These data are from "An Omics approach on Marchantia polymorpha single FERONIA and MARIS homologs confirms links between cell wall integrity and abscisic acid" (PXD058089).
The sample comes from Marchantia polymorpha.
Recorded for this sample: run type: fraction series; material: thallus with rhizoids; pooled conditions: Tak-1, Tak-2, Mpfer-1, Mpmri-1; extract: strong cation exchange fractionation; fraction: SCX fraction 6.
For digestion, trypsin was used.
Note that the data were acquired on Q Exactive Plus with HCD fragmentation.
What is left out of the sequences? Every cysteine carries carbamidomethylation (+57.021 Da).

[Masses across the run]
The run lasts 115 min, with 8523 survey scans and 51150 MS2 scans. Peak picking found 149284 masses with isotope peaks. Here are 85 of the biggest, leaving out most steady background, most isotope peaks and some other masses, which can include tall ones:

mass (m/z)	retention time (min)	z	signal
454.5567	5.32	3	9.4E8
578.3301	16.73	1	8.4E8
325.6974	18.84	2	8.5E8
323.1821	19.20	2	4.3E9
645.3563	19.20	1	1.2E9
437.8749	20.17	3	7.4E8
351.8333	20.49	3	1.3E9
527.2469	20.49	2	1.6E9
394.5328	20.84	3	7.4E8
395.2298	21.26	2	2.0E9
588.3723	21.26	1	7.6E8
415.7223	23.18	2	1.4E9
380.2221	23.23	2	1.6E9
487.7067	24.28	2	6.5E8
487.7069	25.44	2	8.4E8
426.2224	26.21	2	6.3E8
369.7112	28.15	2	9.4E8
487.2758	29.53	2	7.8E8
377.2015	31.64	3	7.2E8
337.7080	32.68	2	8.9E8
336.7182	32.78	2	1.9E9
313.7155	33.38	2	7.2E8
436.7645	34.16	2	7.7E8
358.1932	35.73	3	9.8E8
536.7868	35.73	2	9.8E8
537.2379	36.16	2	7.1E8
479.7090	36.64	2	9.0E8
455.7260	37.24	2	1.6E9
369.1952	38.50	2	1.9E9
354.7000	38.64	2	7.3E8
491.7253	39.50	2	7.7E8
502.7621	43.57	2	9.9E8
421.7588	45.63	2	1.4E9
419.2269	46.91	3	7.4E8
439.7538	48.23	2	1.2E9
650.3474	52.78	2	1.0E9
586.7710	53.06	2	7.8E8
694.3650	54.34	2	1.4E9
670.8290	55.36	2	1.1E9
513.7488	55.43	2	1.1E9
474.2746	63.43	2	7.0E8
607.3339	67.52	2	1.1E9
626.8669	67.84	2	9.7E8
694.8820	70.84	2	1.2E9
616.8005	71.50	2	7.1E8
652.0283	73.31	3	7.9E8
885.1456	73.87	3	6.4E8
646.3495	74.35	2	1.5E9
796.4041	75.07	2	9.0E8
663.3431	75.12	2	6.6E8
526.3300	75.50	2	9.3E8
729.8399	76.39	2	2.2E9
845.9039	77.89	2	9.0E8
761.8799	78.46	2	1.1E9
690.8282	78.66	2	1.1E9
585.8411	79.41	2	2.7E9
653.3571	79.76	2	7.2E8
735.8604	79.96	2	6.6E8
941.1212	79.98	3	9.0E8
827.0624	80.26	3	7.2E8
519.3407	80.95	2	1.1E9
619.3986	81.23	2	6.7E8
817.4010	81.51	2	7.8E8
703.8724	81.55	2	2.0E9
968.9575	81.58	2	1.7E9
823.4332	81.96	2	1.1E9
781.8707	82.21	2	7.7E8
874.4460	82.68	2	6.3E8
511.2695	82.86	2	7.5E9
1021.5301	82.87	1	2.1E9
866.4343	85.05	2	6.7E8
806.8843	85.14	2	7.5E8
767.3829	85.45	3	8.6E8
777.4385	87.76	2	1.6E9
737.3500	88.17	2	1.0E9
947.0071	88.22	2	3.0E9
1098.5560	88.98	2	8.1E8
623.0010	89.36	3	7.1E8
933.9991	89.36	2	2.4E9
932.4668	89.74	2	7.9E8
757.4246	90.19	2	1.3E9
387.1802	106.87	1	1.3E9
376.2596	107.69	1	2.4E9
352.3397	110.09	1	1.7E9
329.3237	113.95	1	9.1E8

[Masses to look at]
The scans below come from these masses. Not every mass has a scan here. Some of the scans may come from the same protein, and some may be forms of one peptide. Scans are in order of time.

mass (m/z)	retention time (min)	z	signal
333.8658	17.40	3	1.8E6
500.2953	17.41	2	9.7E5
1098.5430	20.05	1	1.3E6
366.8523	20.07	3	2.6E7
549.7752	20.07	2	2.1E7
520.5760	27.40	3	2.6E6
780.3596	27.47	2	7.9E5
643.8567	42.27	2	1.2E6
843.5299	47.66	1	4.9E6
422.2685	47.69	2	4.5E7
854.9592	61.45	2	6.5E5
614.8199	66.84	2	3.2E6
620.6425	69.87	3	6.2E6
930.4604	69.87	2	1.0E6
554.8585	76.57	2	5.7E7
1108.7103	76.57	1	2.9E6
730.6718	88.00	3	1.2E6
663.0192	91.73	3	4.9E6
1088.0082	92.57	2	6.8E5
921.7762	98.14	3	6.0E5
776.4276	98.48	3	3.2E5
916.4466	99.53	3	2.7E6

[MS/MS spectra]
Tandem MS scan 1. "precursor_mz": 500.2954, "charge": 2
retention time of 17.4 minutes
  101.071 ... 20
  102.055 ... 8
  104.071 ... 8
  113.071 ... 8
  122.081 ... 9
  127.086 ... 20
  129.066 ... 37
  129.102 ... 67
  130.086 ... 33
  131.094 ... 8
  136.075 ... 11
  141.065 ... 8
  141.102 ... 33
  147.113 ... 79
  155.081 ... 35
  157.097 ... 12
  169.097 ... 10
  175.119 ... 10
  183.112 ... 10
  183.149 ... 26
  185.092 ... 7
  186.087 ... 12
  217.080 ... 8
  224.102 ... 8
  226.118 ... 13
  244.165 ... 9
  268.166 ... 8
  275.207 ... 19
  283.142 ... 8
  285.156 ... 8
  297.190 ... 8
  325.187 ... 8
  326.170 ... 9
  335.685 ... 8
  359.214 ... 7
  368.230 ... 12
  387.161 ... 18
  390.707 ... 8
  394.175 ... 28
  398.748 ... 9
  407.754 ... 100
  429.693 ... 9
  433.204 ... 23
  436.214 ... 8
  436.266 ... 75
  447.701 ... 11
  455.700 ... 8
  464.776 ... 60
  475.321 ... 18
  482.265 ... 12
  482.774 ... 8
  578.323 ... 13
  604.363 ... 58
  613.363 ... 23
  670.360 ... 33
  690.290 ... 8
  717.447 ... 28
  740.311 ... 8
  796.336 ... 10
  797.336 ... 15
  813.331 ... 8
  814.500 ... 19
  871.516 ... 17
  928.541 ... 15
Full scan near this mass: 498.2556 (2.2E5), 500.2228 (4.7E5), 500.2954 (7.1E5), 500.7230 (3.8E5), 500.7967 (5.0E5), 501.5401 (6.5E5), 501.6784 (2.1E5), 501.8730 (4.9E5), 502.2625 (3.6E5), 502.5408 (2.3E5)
Possible identities:
1) AGGPIETVKK | firm, 99%
Fragment ions: y1 = 147.113, y2 = 275.207, y4 = 475.321, y5 = 604.363, y6 = 717.447, y7 = 814.500, y7²⁺ = 407.754, y8 = 871.516, y8²⁺ = 436.266, y9 = 928.541, y9²⁺ = 464.776, b2 = 129.066, b3 = 186.087, b4 = 283.142, y1-H2O = 129.102, y1-NH3 = 130.086, y7-H2O²⁺ = 398.748, a2 = 101.071, int(GP-CO) = 127.086, int(GP) = 155.081, int(GPI) = 268.166, int(GGPI) = 325.187, E immonium = 102.055

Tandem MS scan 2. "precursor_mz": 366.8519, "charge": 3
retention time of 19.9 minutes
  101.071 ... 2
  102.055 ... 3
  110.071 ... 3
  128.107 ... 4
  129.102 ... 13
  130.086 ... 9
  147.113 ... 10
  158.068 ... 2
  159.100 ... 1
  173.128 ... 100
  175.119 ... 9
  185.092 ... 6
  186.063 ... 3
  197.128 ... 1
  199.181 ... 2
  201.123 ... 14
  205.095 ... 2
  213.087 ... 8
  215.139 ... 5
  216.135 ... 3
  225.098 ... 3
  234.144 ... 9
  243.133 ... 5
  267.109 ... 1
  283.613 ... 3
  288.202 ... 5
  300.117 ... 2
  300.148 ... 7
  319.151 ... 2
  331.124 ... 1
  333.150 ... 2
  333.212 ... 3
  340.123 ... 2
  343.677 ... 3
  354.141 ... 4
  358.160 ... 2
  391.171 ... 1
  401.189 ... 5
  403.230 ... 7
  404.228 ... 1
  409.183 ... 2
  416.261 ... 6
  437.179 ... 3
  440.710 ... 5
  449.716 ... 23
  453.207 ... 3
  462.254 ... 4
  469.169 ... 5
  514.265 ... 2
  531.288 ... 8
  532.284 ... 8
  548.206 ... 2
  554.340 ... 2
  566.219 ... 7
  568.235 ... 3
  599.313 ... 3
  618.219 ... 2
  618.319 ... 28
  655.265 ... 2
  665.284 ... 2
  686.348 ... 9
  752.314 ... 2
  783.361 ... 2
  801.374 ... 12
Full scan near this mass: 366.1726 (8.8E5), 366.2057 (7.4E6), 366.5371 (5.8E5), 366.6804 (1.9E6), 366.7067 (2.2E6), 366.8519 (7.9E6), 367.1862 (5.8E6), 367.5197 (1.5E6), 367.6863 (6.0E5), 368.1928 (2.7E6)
Possible identities:
1) SLPDSHEVSK | firm, 99%
Fragment ions: y1 = 147.113, y2 = 234.144, y3 = 333.212, y4 = 462.254, y5 = 599.313, y6 = 686.348, y6²⁺ = 343.677, y7 = 801.374, y7²⁺ = 401.189, y8²⁺ = 449.716, y8³⁺ = 300.148, b2 = 201.123, b6²⁺ = 319.151, y1-H2O = 129.102, y1-NH3 = 130.086, y2-H2O = 216.135, y7-H2O = 783.361, y8-H2O²⁺ = 440.710, a2 = 173.128, int(PD-CO) = 185.092, int(PD) = 213.087, int(SH) = 225.098, int(HE) = 267.109, int(PDS) = 300.117, int(DSH) = 340.123, int(SHE) = 354.141, int(PDSH) = 437.179, int(SHEV) = 453.207, int(DSHE) = 469.169, int(PDSHE) = 566.219, int(PDSHEV) = 665.284, E immonium = 102.055, H immonium = 110.071

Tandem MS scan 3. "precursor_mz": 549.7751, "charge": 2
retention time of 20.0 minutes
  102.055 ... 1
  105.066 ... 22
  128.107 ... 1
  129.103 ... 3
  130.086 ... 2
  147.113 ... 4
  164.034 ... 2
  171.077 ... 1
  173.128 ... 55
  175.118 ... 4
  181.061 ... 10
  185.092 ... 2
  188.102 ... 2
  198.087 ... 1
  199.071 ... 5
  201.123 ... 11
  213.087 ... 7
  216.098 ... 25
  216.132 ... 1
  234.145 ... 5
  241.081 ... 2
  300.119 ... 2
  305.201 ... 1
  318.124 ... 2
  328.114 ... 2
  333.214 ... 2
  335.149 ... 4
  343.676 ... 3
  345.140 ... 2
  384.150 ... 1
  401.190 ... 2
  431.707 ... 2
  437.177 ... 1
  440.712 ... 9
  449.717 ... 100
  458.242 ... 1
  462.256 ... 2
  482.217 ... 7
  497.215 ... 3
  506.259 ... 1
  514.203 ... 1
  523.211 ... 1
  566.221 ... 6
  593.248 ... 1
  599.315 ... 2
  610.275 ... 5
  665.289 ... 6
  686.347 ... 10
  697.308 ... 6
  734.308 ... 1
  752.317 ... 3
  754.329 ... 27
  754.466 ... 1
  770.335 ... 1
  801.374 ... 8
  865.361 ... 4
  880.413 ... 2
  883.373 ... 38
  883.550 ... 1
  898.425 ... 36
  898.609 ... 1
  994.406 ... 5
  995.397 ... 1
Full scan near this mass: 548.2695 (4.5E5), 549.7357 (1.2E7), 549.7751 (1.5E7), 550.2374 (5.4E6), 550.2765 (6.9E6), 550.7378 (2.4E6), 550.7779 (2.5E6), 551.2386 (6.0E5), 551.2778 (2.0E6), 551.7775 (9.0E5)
Same neutral mass as scan 2, in a different charge state and at about the same time. Shared peaks include that scan's y3, y4, y5, y6, y6²⁺, y7, y7²⁺ and y8²⁺.
Possible identities:
1) SLPDSHEVSK | firm, 99%
Fragment ions: y1 = 147.113, y2 = 234.145, y3 = 333.214, y4 = 462.256, y5 = 599.315, y6 = 686.347, y6²⁺ = 343.676, y7 = 801.374, y7²⁺ = 401.190, y8 = 898.425, y8²⁺ = 449.717, y9²⁺ = 506.259, b2 = 201.123, y1-H2O = 129.103, y1-NH3 = 130.086, y2-H2O = 216.132, y8-H2O = 880.413, y8-H2O²⁺ = 440.712, a2 = 173.128, int(PD-CO) = 185.092, int(PD) = 213.087, int(PDS) = 300.119, int(PDSH) = 437.177, int(PDSHE) = 566.221, int(PDSHEV) = 665.289, E immonium = 102.055

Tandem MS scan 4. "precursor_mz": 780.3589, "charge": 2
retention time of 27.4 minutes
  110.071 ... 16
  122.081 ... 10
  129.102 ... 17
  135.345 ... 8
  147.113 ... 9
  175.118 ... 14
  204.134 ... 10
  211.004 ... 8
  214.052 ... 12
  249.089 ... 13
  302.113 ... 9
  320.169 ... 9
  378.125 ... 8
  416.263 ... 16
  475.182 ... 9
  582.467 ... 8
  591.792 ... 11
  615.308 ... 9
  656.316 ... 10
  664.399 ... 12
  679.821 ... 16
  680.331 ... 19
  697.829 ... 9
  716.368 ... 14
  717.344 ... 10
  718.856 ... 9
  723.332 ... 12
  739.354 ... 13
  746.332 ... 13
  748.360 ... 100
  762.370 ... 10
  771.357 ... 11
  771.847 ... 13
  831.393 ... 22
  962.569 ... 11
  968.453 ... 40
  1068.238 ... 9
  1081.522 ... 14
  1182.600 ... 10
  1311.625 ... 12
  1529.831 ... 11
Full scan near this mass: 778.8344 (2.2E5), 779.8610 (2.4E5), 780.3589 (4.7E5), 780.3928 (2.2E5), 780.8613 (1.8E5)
Possible identities:
1) TM[Oxidation]ETLHDQGDQIR | firm, 99%
Fragment ions: y1 = 175.118, y3 = 416.263, y6 = 716.368, y7 = 831.393, y8 = 968.453, y10²⁺ = 591.792, y11 = 1311.625, y11²⁺ = 656.316, b2 = 249.089, precursor-CH4SO²⁺ = 748.360, precursor-H2O²⁺ = 771.357, precursor-NH3²⁺ = 771.847, H immonium = 110.071

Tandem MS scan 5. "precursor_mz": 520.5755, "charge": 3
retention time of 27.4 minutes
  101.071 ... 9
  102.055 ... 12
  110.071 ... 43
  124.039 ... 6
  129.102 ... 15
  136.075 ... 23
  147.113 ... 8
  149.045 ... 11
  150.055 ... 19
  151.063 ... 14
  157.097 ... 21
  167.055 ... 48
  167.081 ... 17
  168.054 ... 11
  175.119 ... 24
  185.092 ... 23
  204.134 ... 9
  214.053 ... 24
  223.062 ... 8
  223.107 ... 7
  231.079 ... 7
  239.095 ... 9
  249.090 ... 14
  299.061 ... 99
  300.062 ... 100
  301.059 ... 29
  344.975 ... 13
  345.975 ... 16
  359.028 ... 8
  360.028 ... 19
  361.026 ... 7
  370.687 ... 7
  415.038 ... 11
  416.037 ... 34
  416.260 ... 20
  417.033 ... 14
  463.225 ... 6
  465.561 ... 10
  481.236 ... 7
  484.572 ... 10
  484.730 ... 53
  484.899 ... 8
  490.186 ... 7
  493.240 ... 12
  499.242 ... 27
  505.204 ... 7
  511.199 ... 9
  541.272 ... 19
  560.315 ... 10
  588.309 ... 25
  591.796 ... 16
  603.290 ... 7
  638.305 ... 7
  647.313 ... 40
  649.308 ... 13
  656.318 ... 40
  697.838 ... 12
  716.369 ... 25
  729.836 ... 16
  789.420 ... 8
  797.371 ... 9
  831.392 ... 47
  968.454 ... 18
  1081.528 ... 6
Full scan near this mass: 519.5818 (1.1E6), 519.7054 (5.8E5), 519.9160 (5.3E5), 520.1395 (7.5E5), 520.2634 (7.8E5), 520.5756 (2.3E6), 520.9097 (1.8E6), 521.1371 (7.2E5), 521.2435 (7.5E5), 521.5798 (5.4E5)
The same neutral mass as scan 4, in a different charge state and at about the same time. Shared peaks include scan 4's b2, y1, y3, y6, y7, y8, y10²⁺ and y11²⁺.
Possible identities:
1) TM[Oxidation]ETLHDQGDQIR | firm, 99%
Fragment ions: y1 = 175.119, y3 = 416.260, y5 = 588.309, y6 = 716.369, y7 = 831.392, y8 = 968.454, y8²⁺ = 484.730, y9 = 1081.528, y9²⁺ = 541.272, y10²⁺ = 591.796, y11²⁺ = 656.318, y12²⁺ = 729.836, b2 = 249.090, y11-H2O²⁺ = 647.313, y12-CH4SO²⁺ = 697.838, b2-CH4SO = 185.092, b2-H2O = 231.079, precursor-CH4SO³⁺ = 499.242, Q immonium = 101.071, E immonium = 102.055, H immonium = 110.071

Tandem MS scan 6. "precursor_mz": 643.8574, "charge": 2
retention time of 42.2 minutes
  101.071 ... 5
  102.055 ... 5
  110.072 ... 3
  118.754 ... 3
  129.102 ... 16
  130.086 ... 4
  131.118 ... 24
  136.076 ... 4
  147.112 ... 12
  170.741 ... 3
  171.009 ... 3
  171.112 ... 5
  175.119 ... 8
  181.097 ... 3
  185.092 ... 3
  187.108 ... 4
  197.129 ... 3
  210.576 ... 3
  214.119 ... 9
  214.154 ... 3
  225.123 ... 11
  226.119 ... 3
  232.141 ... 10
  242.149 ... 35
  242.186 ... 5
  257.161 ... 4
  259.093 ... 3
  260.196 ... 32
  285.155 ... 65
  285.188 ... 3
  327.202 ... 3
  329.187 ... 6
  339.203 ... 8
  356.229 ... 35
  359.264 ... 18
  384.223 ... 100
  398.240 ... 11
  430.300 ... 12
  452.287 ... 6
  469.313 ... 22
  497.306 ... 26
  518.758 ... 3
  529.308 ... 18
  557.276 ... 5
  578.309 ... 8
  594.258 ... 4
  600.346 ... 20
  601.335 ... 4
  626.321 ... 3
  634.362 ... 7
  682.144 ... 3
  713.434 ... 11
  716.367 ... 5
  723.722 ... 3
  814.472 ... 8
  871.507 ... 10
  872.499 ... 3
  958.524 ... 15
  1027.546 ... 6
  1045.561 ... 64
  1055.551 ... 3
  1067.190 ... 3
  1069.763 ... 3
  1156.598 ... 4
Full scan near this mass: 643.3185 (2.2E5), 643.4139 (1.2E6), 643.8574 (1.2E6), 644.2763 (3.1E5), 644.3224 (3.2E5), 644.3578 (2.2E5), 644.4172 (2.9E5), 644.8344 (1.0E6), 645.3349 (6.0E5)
Possible identities:
1) LQSSGTIAPTGVR | firm, 99%
Fragment ions: y1 = 175.119, y5 = 529.308, y6 = 600.346, y7 = 713.434, y8 = 814.472, y9 = 871.507, y10 = 958.524, y11 = 1045.561, b2 = 242.149, b3 = 329.187, y2-NH3 = 257.161, y11-H2O = 1027.546, y12-NH3 = 1156.598, y12-H2O²⁺ = 578.309, b2-NH3 = 225.123, a2 = 214.154, Q immonium = 101.071

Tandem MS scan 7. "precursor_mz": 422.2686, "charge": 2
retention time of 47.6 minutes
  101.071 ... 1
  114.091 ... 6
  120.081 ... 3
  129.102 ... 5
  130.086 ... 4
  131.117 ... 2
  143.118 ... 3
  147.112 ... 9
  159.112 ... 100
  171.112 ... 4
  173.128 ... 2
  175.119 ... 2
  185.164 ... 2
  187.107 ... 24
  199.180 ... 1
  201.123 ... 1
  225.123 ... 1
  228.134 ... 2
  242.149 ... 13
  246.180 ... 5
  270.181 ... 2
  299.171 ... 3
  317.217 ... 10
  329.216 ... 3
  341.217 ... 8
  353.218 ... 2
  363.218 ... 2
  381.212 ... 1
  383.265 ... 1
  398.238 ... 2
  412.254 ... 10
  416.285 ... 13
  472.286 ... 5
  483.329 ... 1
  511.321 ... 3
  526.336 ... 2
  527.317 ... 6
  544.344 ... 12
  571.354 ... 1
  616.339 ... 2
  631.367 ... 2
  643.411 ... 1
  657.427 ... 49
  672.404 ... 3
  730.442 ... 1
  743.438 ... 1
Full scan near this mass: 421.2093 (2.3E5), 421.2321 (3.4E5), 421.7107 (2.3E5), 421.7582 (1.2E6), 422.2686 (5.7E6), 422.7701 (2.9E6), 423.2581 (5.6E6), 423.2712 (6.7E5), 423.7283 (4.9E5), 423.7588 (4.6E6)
Possible identities:
1) SVLQVAVK | firm, 99%
Fragment ions: y1 = 147.112, y2 = 246.180, y3 = 317.217, y4 = 416.285, y5 = 544.344, y6 = 657.427, y6²⁺ = 329.216, b2 = 187.107, b5 = 527.317, y1-H2O = 129.102, y1-NH3 = 130.086, a2 = 159.112, int(VA-CO) = 143.118, int(VA) = 171.112, int(QV) = 228.134, int(LQ) = 242.149, int(VAV) = 270.181, int(QVA) = 299.171, int(VLQ) = 341.217, int(QVAV) = 398.238, int(LQVA) = 412.254, Q immonium = 101.071

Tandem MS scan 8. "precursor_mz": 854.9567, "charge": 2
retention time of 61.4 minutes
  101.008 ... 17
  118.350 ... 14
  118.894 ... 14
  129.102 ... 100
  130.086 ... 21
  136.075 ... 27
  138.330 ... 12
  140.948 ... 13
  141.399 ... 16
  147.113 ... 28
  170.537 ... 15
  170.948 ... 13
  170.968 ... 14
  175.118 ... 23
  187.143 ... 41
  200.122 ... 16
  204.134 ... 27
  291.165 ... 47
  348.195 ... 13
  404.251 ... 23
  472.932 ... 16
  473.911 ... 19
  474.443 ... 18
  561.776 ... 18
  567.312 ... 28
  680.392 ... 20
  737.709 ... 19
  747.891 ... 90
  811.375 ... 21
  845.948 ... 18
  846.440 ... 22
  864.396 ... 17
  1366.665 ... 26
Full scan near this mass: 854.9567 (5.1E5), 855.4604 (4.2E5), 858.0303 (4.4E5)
Possible identities:
1) TLKDTNQEVLYLSGK | firm, 99%
Fragment ions: y1 = 147.113, y2 = 204.134, y3 = 291.165, y4 = 404.251, y5 = 567.312, y6 = 680.392, y13²⁺ = 747.891, y1-H2O = 129.102, y1-NH3 = 130.086, a2 = 187.143, precursor-H2O²⁺ = 845.948, precursor-NH3²⁺ = 846.440, Y immonium = 136.075

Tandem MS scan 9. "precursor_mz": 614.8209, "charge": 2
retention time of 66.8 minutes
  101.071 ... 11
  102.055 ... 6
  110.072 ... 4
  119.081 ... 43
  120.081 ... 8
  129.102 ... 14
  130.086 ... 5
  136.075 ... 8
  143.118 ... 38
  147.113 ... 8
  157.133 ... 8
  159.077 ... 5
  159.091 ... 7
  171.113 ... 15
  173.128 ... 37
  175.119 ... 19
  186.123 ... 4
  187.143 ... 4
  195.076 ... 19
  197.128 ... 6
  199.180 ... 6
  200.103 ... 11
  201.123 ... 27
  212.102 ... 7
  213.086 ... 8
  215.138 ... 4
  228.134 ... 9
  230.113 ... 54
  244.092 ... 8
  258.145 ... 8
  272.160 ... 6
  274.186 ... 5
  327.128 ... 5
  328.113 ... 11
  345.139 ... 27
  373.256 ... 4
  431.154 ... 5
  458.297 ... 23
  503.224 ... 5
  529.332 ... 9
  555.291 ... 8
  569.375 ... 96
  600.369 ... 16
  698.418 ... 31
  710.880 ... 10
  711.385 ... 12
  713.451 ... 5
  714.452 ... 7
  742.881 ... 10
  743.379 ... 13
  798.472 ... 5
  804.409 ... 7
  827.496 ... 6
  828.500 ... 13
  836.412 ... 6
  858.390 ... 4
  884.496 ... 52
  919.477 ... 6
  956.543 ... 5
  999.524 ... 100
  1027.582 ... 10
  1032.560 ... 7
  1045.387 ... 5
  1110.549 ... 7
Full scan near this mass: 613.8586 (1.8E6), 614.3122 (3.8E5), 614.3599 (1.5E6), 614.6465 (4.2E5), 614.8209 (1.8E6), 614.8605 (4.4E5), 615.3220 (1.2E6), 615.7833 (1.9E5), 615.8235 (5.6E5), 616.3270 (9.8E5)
Possible identities:
1) TQDWEPVVVR | firm, 99%
Fragment ions: y1 = 175.119, y2 = 274.186, y3 = 373.256, y5 = 569.375, y6 = 698.418, y7 = 884.496, y8 = 999.524, b2 = 230.113, b3 = 345.139, y9-NH3 = 1110.549, y9-H2O²⁺ = 555.291, b2-H2O = 212.102, b2-NH3 = 213.086, b3-H2O = 327.128, b3-NH3 = 328.113, int(PV) = 197.128, int(QD) = 244.092, int(DWE) = 431.154, Q immonium = 101.071, E immonium = 102.055, W immonium = 159.091

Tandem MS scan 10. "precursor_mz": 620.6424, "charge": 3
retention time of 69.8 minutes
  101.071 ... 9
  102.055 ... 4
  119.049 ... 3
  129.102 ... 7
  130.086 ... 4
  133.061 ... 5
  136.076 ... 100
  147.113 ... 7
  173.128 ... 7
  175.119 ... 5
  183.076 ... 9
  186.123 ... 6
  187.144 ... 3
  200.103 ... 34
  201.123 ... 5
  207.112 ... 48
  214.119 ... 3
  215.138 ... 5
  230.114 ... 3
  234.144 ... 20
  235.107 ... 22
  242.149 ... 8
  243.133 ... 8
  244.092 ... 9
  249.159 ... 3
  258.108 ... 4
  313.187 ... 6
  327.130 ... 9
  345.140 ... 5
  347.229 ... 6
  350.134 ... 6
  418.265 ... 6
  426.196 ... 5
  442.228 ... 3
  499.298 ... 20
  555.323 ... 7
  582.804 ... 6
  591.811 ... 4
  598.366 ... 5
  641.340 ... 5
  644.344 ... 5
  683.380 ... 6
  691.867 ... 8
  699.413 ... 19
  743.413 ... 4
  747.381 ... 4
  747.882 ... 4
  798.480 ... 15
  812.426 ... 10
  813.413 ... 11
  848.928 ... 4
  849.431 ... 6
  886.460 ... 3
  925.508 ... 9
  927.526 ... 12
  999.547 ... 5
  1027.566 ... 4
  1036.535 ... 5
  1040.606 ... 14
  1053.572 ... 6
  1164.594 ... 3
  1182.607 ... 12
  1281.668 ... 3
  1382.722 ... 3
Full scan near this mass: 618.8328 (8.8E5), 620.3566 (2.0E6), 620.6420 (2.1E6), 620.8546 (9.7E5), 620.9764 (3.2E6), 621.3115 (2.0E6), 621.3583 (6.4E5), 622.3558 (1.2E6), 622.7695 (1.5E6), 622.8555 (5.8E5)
Possible identities:
1) YADQTVEQLEQHAISK | firm, 99%
Fragment ions: y1 = 147.113, y2 = 234.144, y3 = 347.229, y4 = 418.265, y5 = 555.323, y6 = 683.380, y7 = 812.426, y8 = 925.508, y9 = 1053.572, y10 = 1182.607, y10²⁺ = 591.811, y11 = 1281.668, y11²⁺ = 641.340, y12 = 1382.722, y12²⁺ = 691.867, y14²⁺ = 813.413, y15²⁺ = 848.928, b2 = 235.107, b3 = 350.134, y1-H2O = 129.102, y1-NH3 = 130.086, y4-NH3²⁺ = 201.123, y9-NH3 = 1036.535, y10-H2O = 1164.594, y10-H2O²⁺ = 582.804, y13-NH3²⁺ = 747.381, a2 = 207.112, int(LE-CO) = 215.138, int(QT) = 230.114, int(QL) = 242.149, int(LE) = 243.133, int(DQ) = 244.092, int(EQ) = 258.108, int(DQT-H2O) = 327.130, int(DQT) = 345.140, Q immonium = 101.071, E immonium = 102.055, Y immonium = 136.076, y13-NH3²⁺+i = 747.882, y15²⁺+i = 849.431
Another precursor seems to contribute: AQLEVTVPQVR (2+, m/z 620.36): y1 = 175.119, b2 = 200.103, b3 = 313.187, b4 = 442.228, y4 = 499.298, y5 = 598.366, y6 = 699.413, y7 = 798.480, y8 = 927.526, y9 = 1040.606

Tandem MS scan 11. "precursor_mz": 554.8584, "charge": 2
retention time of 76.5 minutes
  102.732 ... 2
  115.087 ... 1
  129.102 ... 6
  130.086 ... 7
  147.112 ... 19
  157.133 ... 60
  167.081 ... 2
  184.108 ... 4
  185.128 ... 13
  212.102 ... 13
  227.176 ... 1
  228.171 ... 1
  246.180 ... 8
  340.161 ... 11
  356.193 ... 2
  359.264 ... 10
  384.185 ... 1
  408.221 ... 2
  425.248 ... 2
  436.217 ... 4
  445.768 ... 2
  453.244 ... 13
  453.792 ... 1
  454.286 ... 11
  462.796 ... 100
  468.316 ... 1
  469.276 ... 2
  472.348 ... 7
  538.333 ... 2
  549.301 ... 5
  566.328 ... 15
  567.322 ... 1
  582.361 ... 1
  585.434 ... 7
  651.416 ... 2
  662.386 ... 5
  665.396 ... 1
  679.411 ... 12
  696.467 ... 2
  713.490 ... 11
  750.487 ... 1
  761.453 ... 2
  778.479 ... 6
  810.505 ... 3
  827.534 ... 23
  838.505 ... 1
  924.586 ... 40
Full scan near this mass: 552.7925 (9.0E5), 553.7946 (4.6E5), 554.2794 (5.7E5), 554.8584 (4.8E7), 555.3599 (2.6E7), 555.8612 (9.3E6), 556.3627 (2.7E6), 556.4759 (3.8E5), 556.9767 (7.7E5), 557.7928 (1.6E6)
Possible identities:
1) AIPNQLILVK | firm, 99%
Fragment ions: y1 = 147.112, y2 = 246.180, y3 = 359.264, y4 = 472.348, y5 = 585.434, y6 = 713.490, y7 = 827.534, y8 = 924.586, y8²⁺ = 462.796, b2 = 185.128, y1-H2O = 129.102, y1-NH3 = 130.086, y2-H2O = 228.171, y6-NH3 = 696.467, y7-NH3 = 810.505, y8-NH3²⁺ = 454.286, a2 = 157.133, int(PN-CO) = 184.108, int(PN) = 212.102, int(LI) = 227.176, int(PNQ) = 340.161, int(NQL) = 356.193, int(IPNQ) = 453.244, int(QLIL) = 468.316, int(NQLI) = 469.276, int(PNQLI) = 566.328, int(PNQLIL) = 679.411

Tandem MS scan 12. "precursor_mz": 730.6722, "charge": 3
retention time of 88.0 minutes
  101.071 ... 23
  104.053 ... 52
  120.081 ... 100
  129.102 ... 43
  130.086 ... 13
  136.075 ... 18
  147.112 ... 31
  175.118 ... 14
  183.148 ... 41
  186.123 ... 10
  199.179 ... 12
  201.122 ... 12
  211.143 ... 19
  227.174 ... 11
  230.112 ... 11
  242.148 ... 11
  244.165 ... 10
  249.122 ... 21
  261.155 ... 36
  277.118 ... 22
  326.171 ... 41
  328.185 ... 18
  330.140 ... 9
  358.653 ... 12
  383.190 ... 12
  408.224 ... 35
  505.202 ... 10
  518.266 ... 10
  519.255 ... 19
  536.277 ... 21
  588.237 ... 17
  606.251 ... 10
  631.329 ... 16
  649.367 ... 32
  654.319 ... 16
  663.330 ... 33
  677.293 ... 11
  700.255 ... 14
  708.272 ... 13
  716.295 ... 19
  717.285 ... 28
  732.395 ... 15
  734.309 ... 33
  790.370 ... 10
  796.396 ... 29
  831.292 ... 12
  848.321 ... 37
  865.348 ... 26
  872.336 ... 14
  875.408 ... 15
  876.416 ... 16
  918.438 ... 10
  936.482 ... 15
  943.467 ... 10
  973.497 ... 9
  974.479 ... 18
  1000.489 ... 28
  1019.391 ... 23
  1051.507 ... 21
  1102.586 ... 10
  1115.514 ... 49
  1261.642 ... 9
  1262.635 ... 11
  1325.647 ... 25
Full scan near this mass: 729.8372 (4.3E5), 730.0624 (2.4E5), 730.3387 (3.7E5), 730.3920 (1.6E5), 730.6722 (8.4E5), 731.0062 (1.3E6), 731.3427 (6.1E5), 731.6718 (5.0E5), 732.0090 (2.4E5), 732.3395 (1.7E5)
Possible identities:
1) FENNTQMPLDGFM[Oxidation]IQFNK | firm, 99%
Fragment ions: y1 = 147.112, y2 = 261.155, y3 = 408.224, y4 = 536.277, y5 = 649.367, y6 = 796.396, y7 = 943.467, y8 = 1000.489, y9 = 1115.514, y11 = 1325.647, y11²⁺ = 663.330, b2 = 277.118, b4 = 505.202, b5 = 606.251, b6 = 734.309, b7 = 865.348, y1-H2O = 129.102, y1-NH3 = 130.086, y4-NH3 = 519.255, y11-CH4SO²⁺ = 631.329, y11-H2O²⁺ = 654.319, b5-H2O = 588.237, b6-H2O = 716.295, b6-NH3 = 717.285, b7-NH3 = 848.321, a2 = 249.122, int(PL-CO) = 183.148, int(PL) = 211.143, int(TQ) = 230.112, int(IQ) = 242.148, int(PLD) = 326.171, int(NNT) = 330.140, int(PLDG) = 383.190, int(PLDGFM[Oxidation]) = 677.293, Q immonium = 101.071, M immonium = 104.053, F immonium = 120.081

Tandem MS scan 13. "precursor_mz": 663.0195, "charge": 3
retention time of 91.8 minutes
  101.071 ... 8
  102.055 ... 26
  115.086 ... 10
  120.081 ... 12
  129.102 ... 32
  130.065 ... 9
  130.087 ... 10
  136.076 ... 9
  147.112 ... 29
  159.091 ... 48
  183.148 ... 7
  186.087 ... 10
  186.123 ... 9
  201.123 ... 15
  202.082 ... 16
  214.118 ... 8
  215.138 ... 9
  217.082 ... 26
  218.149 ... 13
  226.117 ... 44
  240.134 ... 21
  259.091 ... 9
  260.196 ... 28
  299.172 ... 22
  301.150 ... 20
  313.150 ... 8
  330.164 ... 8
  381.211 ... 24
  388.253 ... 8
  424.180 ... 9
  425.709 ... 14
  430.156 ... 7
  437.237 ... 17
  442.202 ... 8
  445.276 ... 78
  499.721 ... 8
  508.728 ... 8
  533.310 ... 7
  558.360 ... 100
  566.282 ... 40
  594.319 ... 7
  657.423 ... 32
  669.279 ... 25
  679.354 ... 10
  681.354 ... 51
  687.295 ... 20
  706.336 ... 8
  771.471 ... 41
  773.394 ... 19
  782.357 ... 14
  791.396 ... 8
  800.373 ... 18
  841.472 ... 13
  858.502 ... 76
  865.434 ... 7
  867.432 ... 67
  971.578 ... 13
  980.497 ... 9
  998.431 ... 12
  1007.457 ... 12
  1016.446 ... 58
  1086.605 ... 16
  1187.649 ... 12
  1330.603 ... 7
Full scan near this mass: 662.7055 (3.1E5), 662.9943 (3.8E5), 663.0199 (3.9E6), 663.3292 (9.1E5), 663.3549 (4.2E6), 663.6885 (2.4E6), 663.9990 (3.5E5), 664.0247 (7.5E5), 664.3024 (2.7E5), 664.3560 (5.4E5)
Possible identities:
1) EKQDDALTDLSNVLGQLK | firm, 99%
Fragment ions: y1 = 147.112, y2 = 260.196, y3 = 388.253, y4 = 445.276, y5 = 558.360, y6 = 657.423, y7 = 771.471, y8 = 858.502, y9 = 971.578, y10 = 1086.605, y11 = 1187.649, y16²⁺ = 865.434, b6 = 687.295, b7 = 800.373, b9 = 1016.446, b9²⁺ = 508.728, b12 = 1330.603, y1-H2O = 129.102, y1-NH3 = 130.087, y8-NH3 = 841.472, b2-H2O = 240.134, b6-H2O = 669.279, b7-H2O = 782.357, b8-H2O²⁺ = 442.202, b9-H2O = 998.431, b9-H2O²⁺ = 499.721, b13-H2O²⁺ = 706.336, b15-H2O²⁺ = 791.396, a1 = 102.055, int(GQ) = 186.087, int(NV-CO) = 186.123, int(LS) = 201.123, int(SN) = 202.082, int(NV) = 214.118, int(LT) = 215.138, int(LGQ) = 299.172, int(SNV) = 301.150, int(LTD) = 330.164, int(QDDA) = 430.156, Q immonium = 101.071
Another precursor seems to contribute: ESPQPPLEELWSNVYAK (3+, m/z 663.00): b2 = 217.082, y2 = 218.149, y3 = 381.211, y5 = 594.319, y6 = 681.354, y7 = 867.432, b9 = 1007.457

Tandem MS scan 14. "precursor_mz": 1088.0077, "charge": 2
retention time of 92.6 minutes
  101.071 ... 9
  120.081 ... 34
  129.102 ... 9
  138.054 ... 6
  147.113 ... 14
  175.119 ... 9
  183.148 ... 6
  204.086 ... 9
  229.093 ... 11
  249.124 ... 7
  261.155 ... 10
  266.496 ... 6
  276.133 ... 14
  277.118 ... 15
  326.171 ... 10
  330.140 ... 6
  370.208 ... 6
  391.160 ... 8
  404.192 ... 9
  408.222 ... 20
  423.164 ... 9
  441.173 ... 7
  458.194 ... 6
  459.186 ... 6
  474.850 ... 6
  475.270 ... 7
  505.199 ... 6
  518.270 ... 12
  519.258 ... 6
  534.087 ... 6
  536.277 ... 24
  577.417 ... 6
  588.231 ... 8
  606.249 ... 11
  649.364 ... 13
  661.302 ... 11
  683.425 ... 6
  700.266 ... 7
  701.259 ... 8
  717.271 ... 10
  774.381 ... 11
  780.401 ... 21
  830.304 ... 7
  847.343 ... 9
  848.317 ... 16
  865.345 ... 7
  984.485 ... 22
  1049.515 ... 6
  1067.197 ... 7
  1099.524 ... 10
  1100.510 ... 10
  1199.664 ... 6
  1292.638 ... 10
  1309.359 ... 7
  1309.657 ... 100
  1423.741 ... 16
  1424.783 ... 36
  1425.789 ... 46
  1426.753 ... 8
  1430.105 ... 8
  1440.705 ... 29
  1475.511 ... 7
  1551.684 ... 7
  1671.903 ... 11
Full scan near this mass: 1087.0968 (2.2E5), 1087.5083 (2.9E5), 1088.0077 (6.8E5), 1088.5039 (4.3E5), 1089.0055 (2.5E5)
Possible identities:
1) FENNTQMPLDGFMIQFNK selected as M+1 | firm, 99%
Fragment ions: y1 = 147.113, y2 = 261.155, y3 = 408.222, y4 = 536.277, y5 = 649.364, y6 = 780.401, y8 = 984.485, y9 = 1099.524, y11 = 1309.657, y12 = 1440.705, b2 = 277.118, b3 = 391.160, b4 = 505.199, b5 = 606.249, b7 = 865.345, y1-H2O = 129.102, y4-H2O = 518.270, y4-NH3 = 519.258, y11-NH3 = 1292.638, b5-H2O = 588.231, b6-NH3 = 717.271, b7-H2O = 847.343, b7-NH3 = 848.317, a2 = 249.124, int(NN) = 229.093, int(QF) = 276.133, int(PLD) = 326.171, int(NNT) = 330.140, int(PLDGFM) = 661.302, Q immonium = 101.071, F immonium = 120.081

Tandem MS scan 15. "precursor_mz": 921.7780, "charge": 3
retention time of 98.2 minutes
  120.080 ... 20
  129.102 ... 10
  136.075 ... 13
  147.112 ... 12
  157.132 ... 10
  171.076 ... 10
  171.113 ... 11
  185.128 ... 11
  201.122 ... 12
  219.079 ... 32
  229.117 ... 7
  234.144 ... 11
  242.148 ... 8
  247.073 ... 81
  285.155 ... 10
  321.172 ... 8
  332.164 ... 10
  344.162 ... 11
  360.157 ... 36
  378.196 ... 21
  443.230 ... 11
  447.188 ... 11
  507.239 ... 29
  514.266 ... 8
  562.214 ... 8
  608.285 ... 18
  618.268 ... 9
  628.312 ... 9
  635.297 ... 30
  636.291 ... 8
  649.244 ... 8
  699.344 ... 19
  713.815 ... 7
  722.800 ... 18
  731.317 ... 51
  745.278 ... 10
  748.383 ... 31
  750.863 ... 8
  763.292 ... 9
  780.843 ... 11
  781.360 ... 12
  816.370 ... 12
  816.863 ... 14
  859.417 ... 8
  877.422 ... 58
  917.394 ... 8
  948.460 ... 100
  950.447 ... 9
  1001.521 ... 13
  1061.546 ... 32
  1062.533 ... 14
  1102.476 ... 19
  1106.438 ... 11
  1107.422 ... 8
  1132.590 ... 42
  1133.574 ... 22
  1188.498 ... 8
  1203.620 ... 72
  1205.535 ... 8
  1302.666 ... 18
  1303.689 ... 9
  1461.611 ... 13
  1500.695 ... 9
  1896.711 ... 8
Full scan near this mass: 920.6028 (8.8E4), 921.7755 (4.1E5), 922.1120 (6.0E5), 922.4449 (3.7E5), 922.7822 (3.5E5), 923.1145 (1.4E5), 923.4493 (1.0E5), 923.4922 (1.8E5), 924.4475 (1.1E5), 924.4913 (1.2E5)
Possible identities:
1) DMISDSNPM[Oxidation]VVANAVAALAEIQEGSSK | firm, 99%
Fragment ions: y1 = 147.112, y2 = 234.144, y3 = 321.172, y4 = 378.196, y5 = 507.239, y6 = 635.297, y7 = 748.383, y8 = 877.422, y9 = 948.460, y10 = 1061.546, y11 = 1132.590, y12 = 1203.620, y13 = 1302.666, b2 = 247.073, b3 = 360.157, b4 = 447.188, b5 = 562.214, b6 = 649.244, b7 = 763.292, b10 = 1106.438, b11 = 1205.535, b14 = 1461.611, y1-H2O = 129.102, y6-NH3 = 618.268, y8-H2O = 859.417, b7-H2O = 745.278, b11-NH3 = 1188.498, a2 = 219.079, a3 = 332.164, int(AL-CO) = 157.132, int(VA) = 171.113, int(AL) = 185.128, int(IS) = 201.122, int(IQ) = 242.148, int(VAN) = 285.155, int(PM[Oxidation]V) = 344.162, int(PM[Oxidation]VV) = 443.230, int(PM[Oxidation]VVA) = 514.266, int(PM[Oxidation]VVAN) = 628.312

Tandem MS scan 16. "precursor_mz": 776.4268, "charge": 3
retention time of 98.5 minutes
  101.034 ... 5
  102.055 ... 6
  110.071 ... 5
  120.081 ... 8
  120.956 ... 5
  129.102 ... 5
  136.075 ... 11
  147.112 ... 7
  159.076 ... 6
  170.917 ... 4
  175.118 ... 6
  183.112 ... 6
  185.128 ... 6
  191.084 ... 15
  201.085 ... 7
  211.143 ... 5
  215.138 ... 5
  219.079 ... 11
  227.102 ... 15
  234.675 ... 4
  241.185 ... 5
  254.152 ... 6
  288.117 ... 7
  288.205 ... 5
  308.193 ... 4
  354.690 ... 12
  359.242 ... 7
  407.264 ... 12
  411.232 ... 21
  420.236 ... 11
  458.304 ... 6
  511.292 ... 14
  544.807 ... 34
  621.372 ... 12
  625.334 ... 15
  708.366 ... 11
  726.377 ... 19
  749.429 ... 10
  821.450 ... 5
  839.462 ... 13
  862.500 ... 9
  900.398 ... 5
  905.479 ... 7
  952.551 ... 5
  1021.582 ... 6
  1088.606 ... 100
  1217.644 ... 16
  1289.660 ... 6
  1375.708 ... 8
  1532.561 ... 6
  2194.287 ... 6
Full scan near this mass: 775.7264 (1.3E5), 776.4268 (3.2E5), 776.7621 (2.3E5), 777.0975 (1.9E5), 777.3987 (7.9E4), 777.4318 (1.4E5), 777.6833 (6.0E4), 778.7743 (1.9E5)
Possible identities:
1) M[Oxidation]APPLVTLLSAEPEIQYVALR | firm, 99%
Fragment ions: y1 = 175.118, y2 = 288.205, y3 = 359.242, y4 = 458.304, y5 = 621.372, y6 = 749.429, y7 = 862.500, y9 = 1088.606, y9²⁺ = 544.807, y10 = 1217.644, y12 = 1375.708, b2 = 219.079, b6 = 625.334, b7 = 726.377, b8 = 839.462, b9 = 952.551, b7-H2O = 708.366, b8-H2O = 821.450, b10-H2O = 1021.582, a2 = 191.084, int(SA) = 159.076, int(AL) = 185.128, int(AE) = 201.085, int(PL) = 211.143, int(TL) = 215.138, int(EP) = 227.102, int(SAE) = 288.117, int(PPL) = 308.193, int(PPLV) = 407.264, E immonium = 102.055, Y immonium = 136.075

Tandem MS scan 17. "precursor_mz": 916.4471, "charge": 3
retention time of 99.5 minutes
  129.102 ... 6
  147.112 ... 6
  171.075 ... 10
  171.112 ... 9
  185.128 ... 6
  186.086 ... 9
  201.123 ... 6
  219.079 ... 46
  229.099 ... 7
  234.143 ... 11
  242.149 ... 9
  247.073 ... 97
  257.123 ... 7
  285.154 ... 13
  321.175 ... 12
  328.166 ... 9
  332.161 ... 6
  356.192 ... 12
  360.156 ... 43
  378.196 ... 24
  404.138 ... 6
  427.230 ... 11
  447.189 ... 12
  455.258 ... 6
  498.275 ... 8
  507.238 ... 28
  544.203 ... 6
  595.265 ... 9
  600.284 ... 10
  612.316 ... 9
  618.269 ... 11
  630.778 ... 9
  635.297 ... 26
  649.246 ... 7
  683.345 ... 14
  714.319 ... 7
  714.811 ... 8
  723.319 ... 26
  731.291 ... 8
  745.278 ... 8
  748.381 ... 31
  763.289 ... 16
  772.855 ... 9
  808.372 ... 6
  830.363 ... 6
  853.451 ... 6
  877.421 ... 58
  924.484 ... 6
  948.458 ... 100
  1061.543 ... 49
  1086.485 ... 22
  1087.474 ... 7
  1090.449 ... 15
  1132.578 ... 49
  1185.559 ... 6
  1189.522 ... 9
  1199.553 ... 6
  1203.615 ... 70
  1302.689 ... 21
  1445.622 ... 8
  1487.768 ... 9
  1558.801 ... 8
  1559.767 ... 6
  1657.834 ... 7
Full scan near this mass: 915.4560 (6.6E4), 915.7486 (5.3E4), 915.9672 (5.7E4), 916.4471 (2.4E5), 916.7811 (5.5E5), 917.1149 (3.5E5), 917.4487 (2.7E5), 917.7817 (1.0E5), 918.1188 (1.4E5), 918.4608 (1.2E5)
Against scan 15, the neutral mass is about 15.99 Da lighter. The peaks in common include that scan's y6, y7, y8, y9, y10, y11, y12 and y13. Shifted by that mass: scan 15's b10 to 1090.449, b11 to 1189.522, b14 to 1445.622.
Possible identities:
1) DMISDSNPMVVANAVAALAEIQEGSSK | firm, 99%
Fragment ions: y1 = 147.112, y2 = 234.143, y3 = 321.175, y4 = 378.196, y5 = 507.238, y6 = 635.297, y7 = 748.381, y8 = 877.421, y9 = 948.458, y10 = 1061.543, y11 = 1132.578, y12 = 1203.615, y13 = 1302.689, y15 = 1487.768, y16 = 1558.801, b2 = 247.073, b3 = 360.156, b4 = 447.189, b6 = 649.246, b7 = 763.289, b10 = 1090.449, b11 = 1189.522, b14 = 1445.622, y1-H2O = 129.102, y6-NH3 = 618.269, b5-H2O = 544.203, b7-H2O = 745.278, a2 = 219.079, a3 = 332.161, int(VA) = 171.112, int(AL) = 185.128, int(AN) = 186.086, int(IS) = 201.123, int(PM) = 229.099, int(IQ) = 242.149, int(ANA) = 257.123, int(VAN) = 285.154, int(PMV) = 328.166, int(VANA) = 356.192, int(SDSN) = 404.138, int(PMVVA) = 498.275, int(PMVVAN) = 612.316

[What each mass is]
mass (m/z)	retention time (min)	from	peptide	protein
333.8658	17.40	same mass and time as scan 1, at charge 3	AGGPIETVKK	HTH cro/C1-type domain-containing protein (A0A176VQ67)
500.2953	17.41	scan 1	AGGPIETVKK	HTH cro/C1-type domain-containing protein (A0A176VQ67)
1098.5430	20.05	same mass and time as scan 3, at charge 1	SLPDSHEVSK	Beta-adaptin-like protein (A0A176WKW5)
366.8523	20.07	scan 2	SLPDSHEVSK	Beta-adaptin-like protein (A0A176WKW5)
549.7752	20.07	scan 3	SLPDSHEVSK	Beta-adaptin-like protein (A0A176WKW5)
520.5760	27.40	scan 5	TM[Oxidation]ETLHDQGDQIR	t-SNARE coiled-coil homology domain-containing protein (A0AAF6BWV0)
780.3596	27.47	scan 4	TM[Oxidation]ETLHDQGDQIR	t-SNARE coiled-coil homology domain-containing protein (A0AAF6BWV0)
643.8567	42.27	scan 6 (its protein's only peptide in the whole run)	LQSSGTIAPTGVR	Tubulin/FtsZ GTPase domain-containing protein (A0A176W9D3) (rests on one peptide)
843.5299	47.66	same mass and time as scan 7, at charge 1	SVLQVAVK	Beta-adaptin-like protein (A0A176WKW5)
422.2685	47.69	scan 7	SVLQVAVK	Beta-adaptin-like protein (A0A176WKW5)
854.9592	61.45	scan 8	TLKDTNQEVLYLSGK	Beta-adaptin-like protein (A0A176WKW5)
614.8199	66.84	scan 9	TQDWEPVVVR	HTH cro/C1-type domain-containing protein (A0A176VQ67)
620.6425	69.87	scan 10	YADQTVEQLEQHAISK	t-SNARE coiled-coil homology domain-containing protein (A0AAF6BWV0)
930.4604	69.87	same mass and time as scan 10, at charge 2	YADQTVEQLEQHAISK	t-SNARE coiled-coil homology domain-containing protein (A0AAF6BWV0)
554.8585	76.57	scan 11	AIPNQLILVK	HTH cro/C1-type domain-containing protein (A0A176VQ67)
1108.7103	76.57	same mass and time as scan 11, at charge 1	AIPNQLILVK	HTH cro/C1-type domain-containing protein (A0A176VQ67)
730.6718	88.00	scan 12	FENNTQMPLDGFM[Oxidation]IQFNK	Beta-adaptin-like protein (A0A176WKW5)
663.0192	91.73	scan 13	EKQDDALTDLSNVLGQLK	t-SNARE coiled-coil homology domain-containing protein (A0AAF6BWV0)
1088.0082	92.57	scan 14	FENNTQMPLDGFMIQFNK selected as M+1	Beta-adaptin-like protein (A0A176WKW5)
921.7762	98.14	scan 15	DMISDSNPM[Oxidation]VVANAVAALAEIQEGSSK	Beta-adaptin-like protein (A0A176WKW5)
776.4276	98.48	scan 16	M[Oxidation]APPLVTLLSAEPEIQYVALR	Beta-adaptin-like protein (A0A176WKW5)
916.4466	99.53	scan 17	DMISDSNPMVVANAVAALAEIQEGSSK	Beta-adaptin-like protein (A0A176WKW5)

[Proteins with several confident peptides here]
- Scans 1, 9 and 11: 3 peptides of HTH cro/C1-type domain-containing protein (AXG93_2423s1320, A0A176VQ67). These scans cover residues 8-17, 38-47 and 120-129 of its 147 residues.
- Scans 2, 3, 7, 8, 12, 14, 15, 16 and 17: 6 peptides of Beta-adaptin-like protein (AXG93_1200s1350, A0A176WKW5). These scans cover residues 169-195, 284-304, 719-736, 777-784, 820-829 and 858-872 of its 916 residues.
- Scans 4, 5, 10 and 13: 3 peptides of t-SNARE coiled-coil homology domain-containing protein (Mp_7g06700, A0AAF6BWV0). These scans cover residues 248-263, 288-300 and 394-411 of its 455 residues.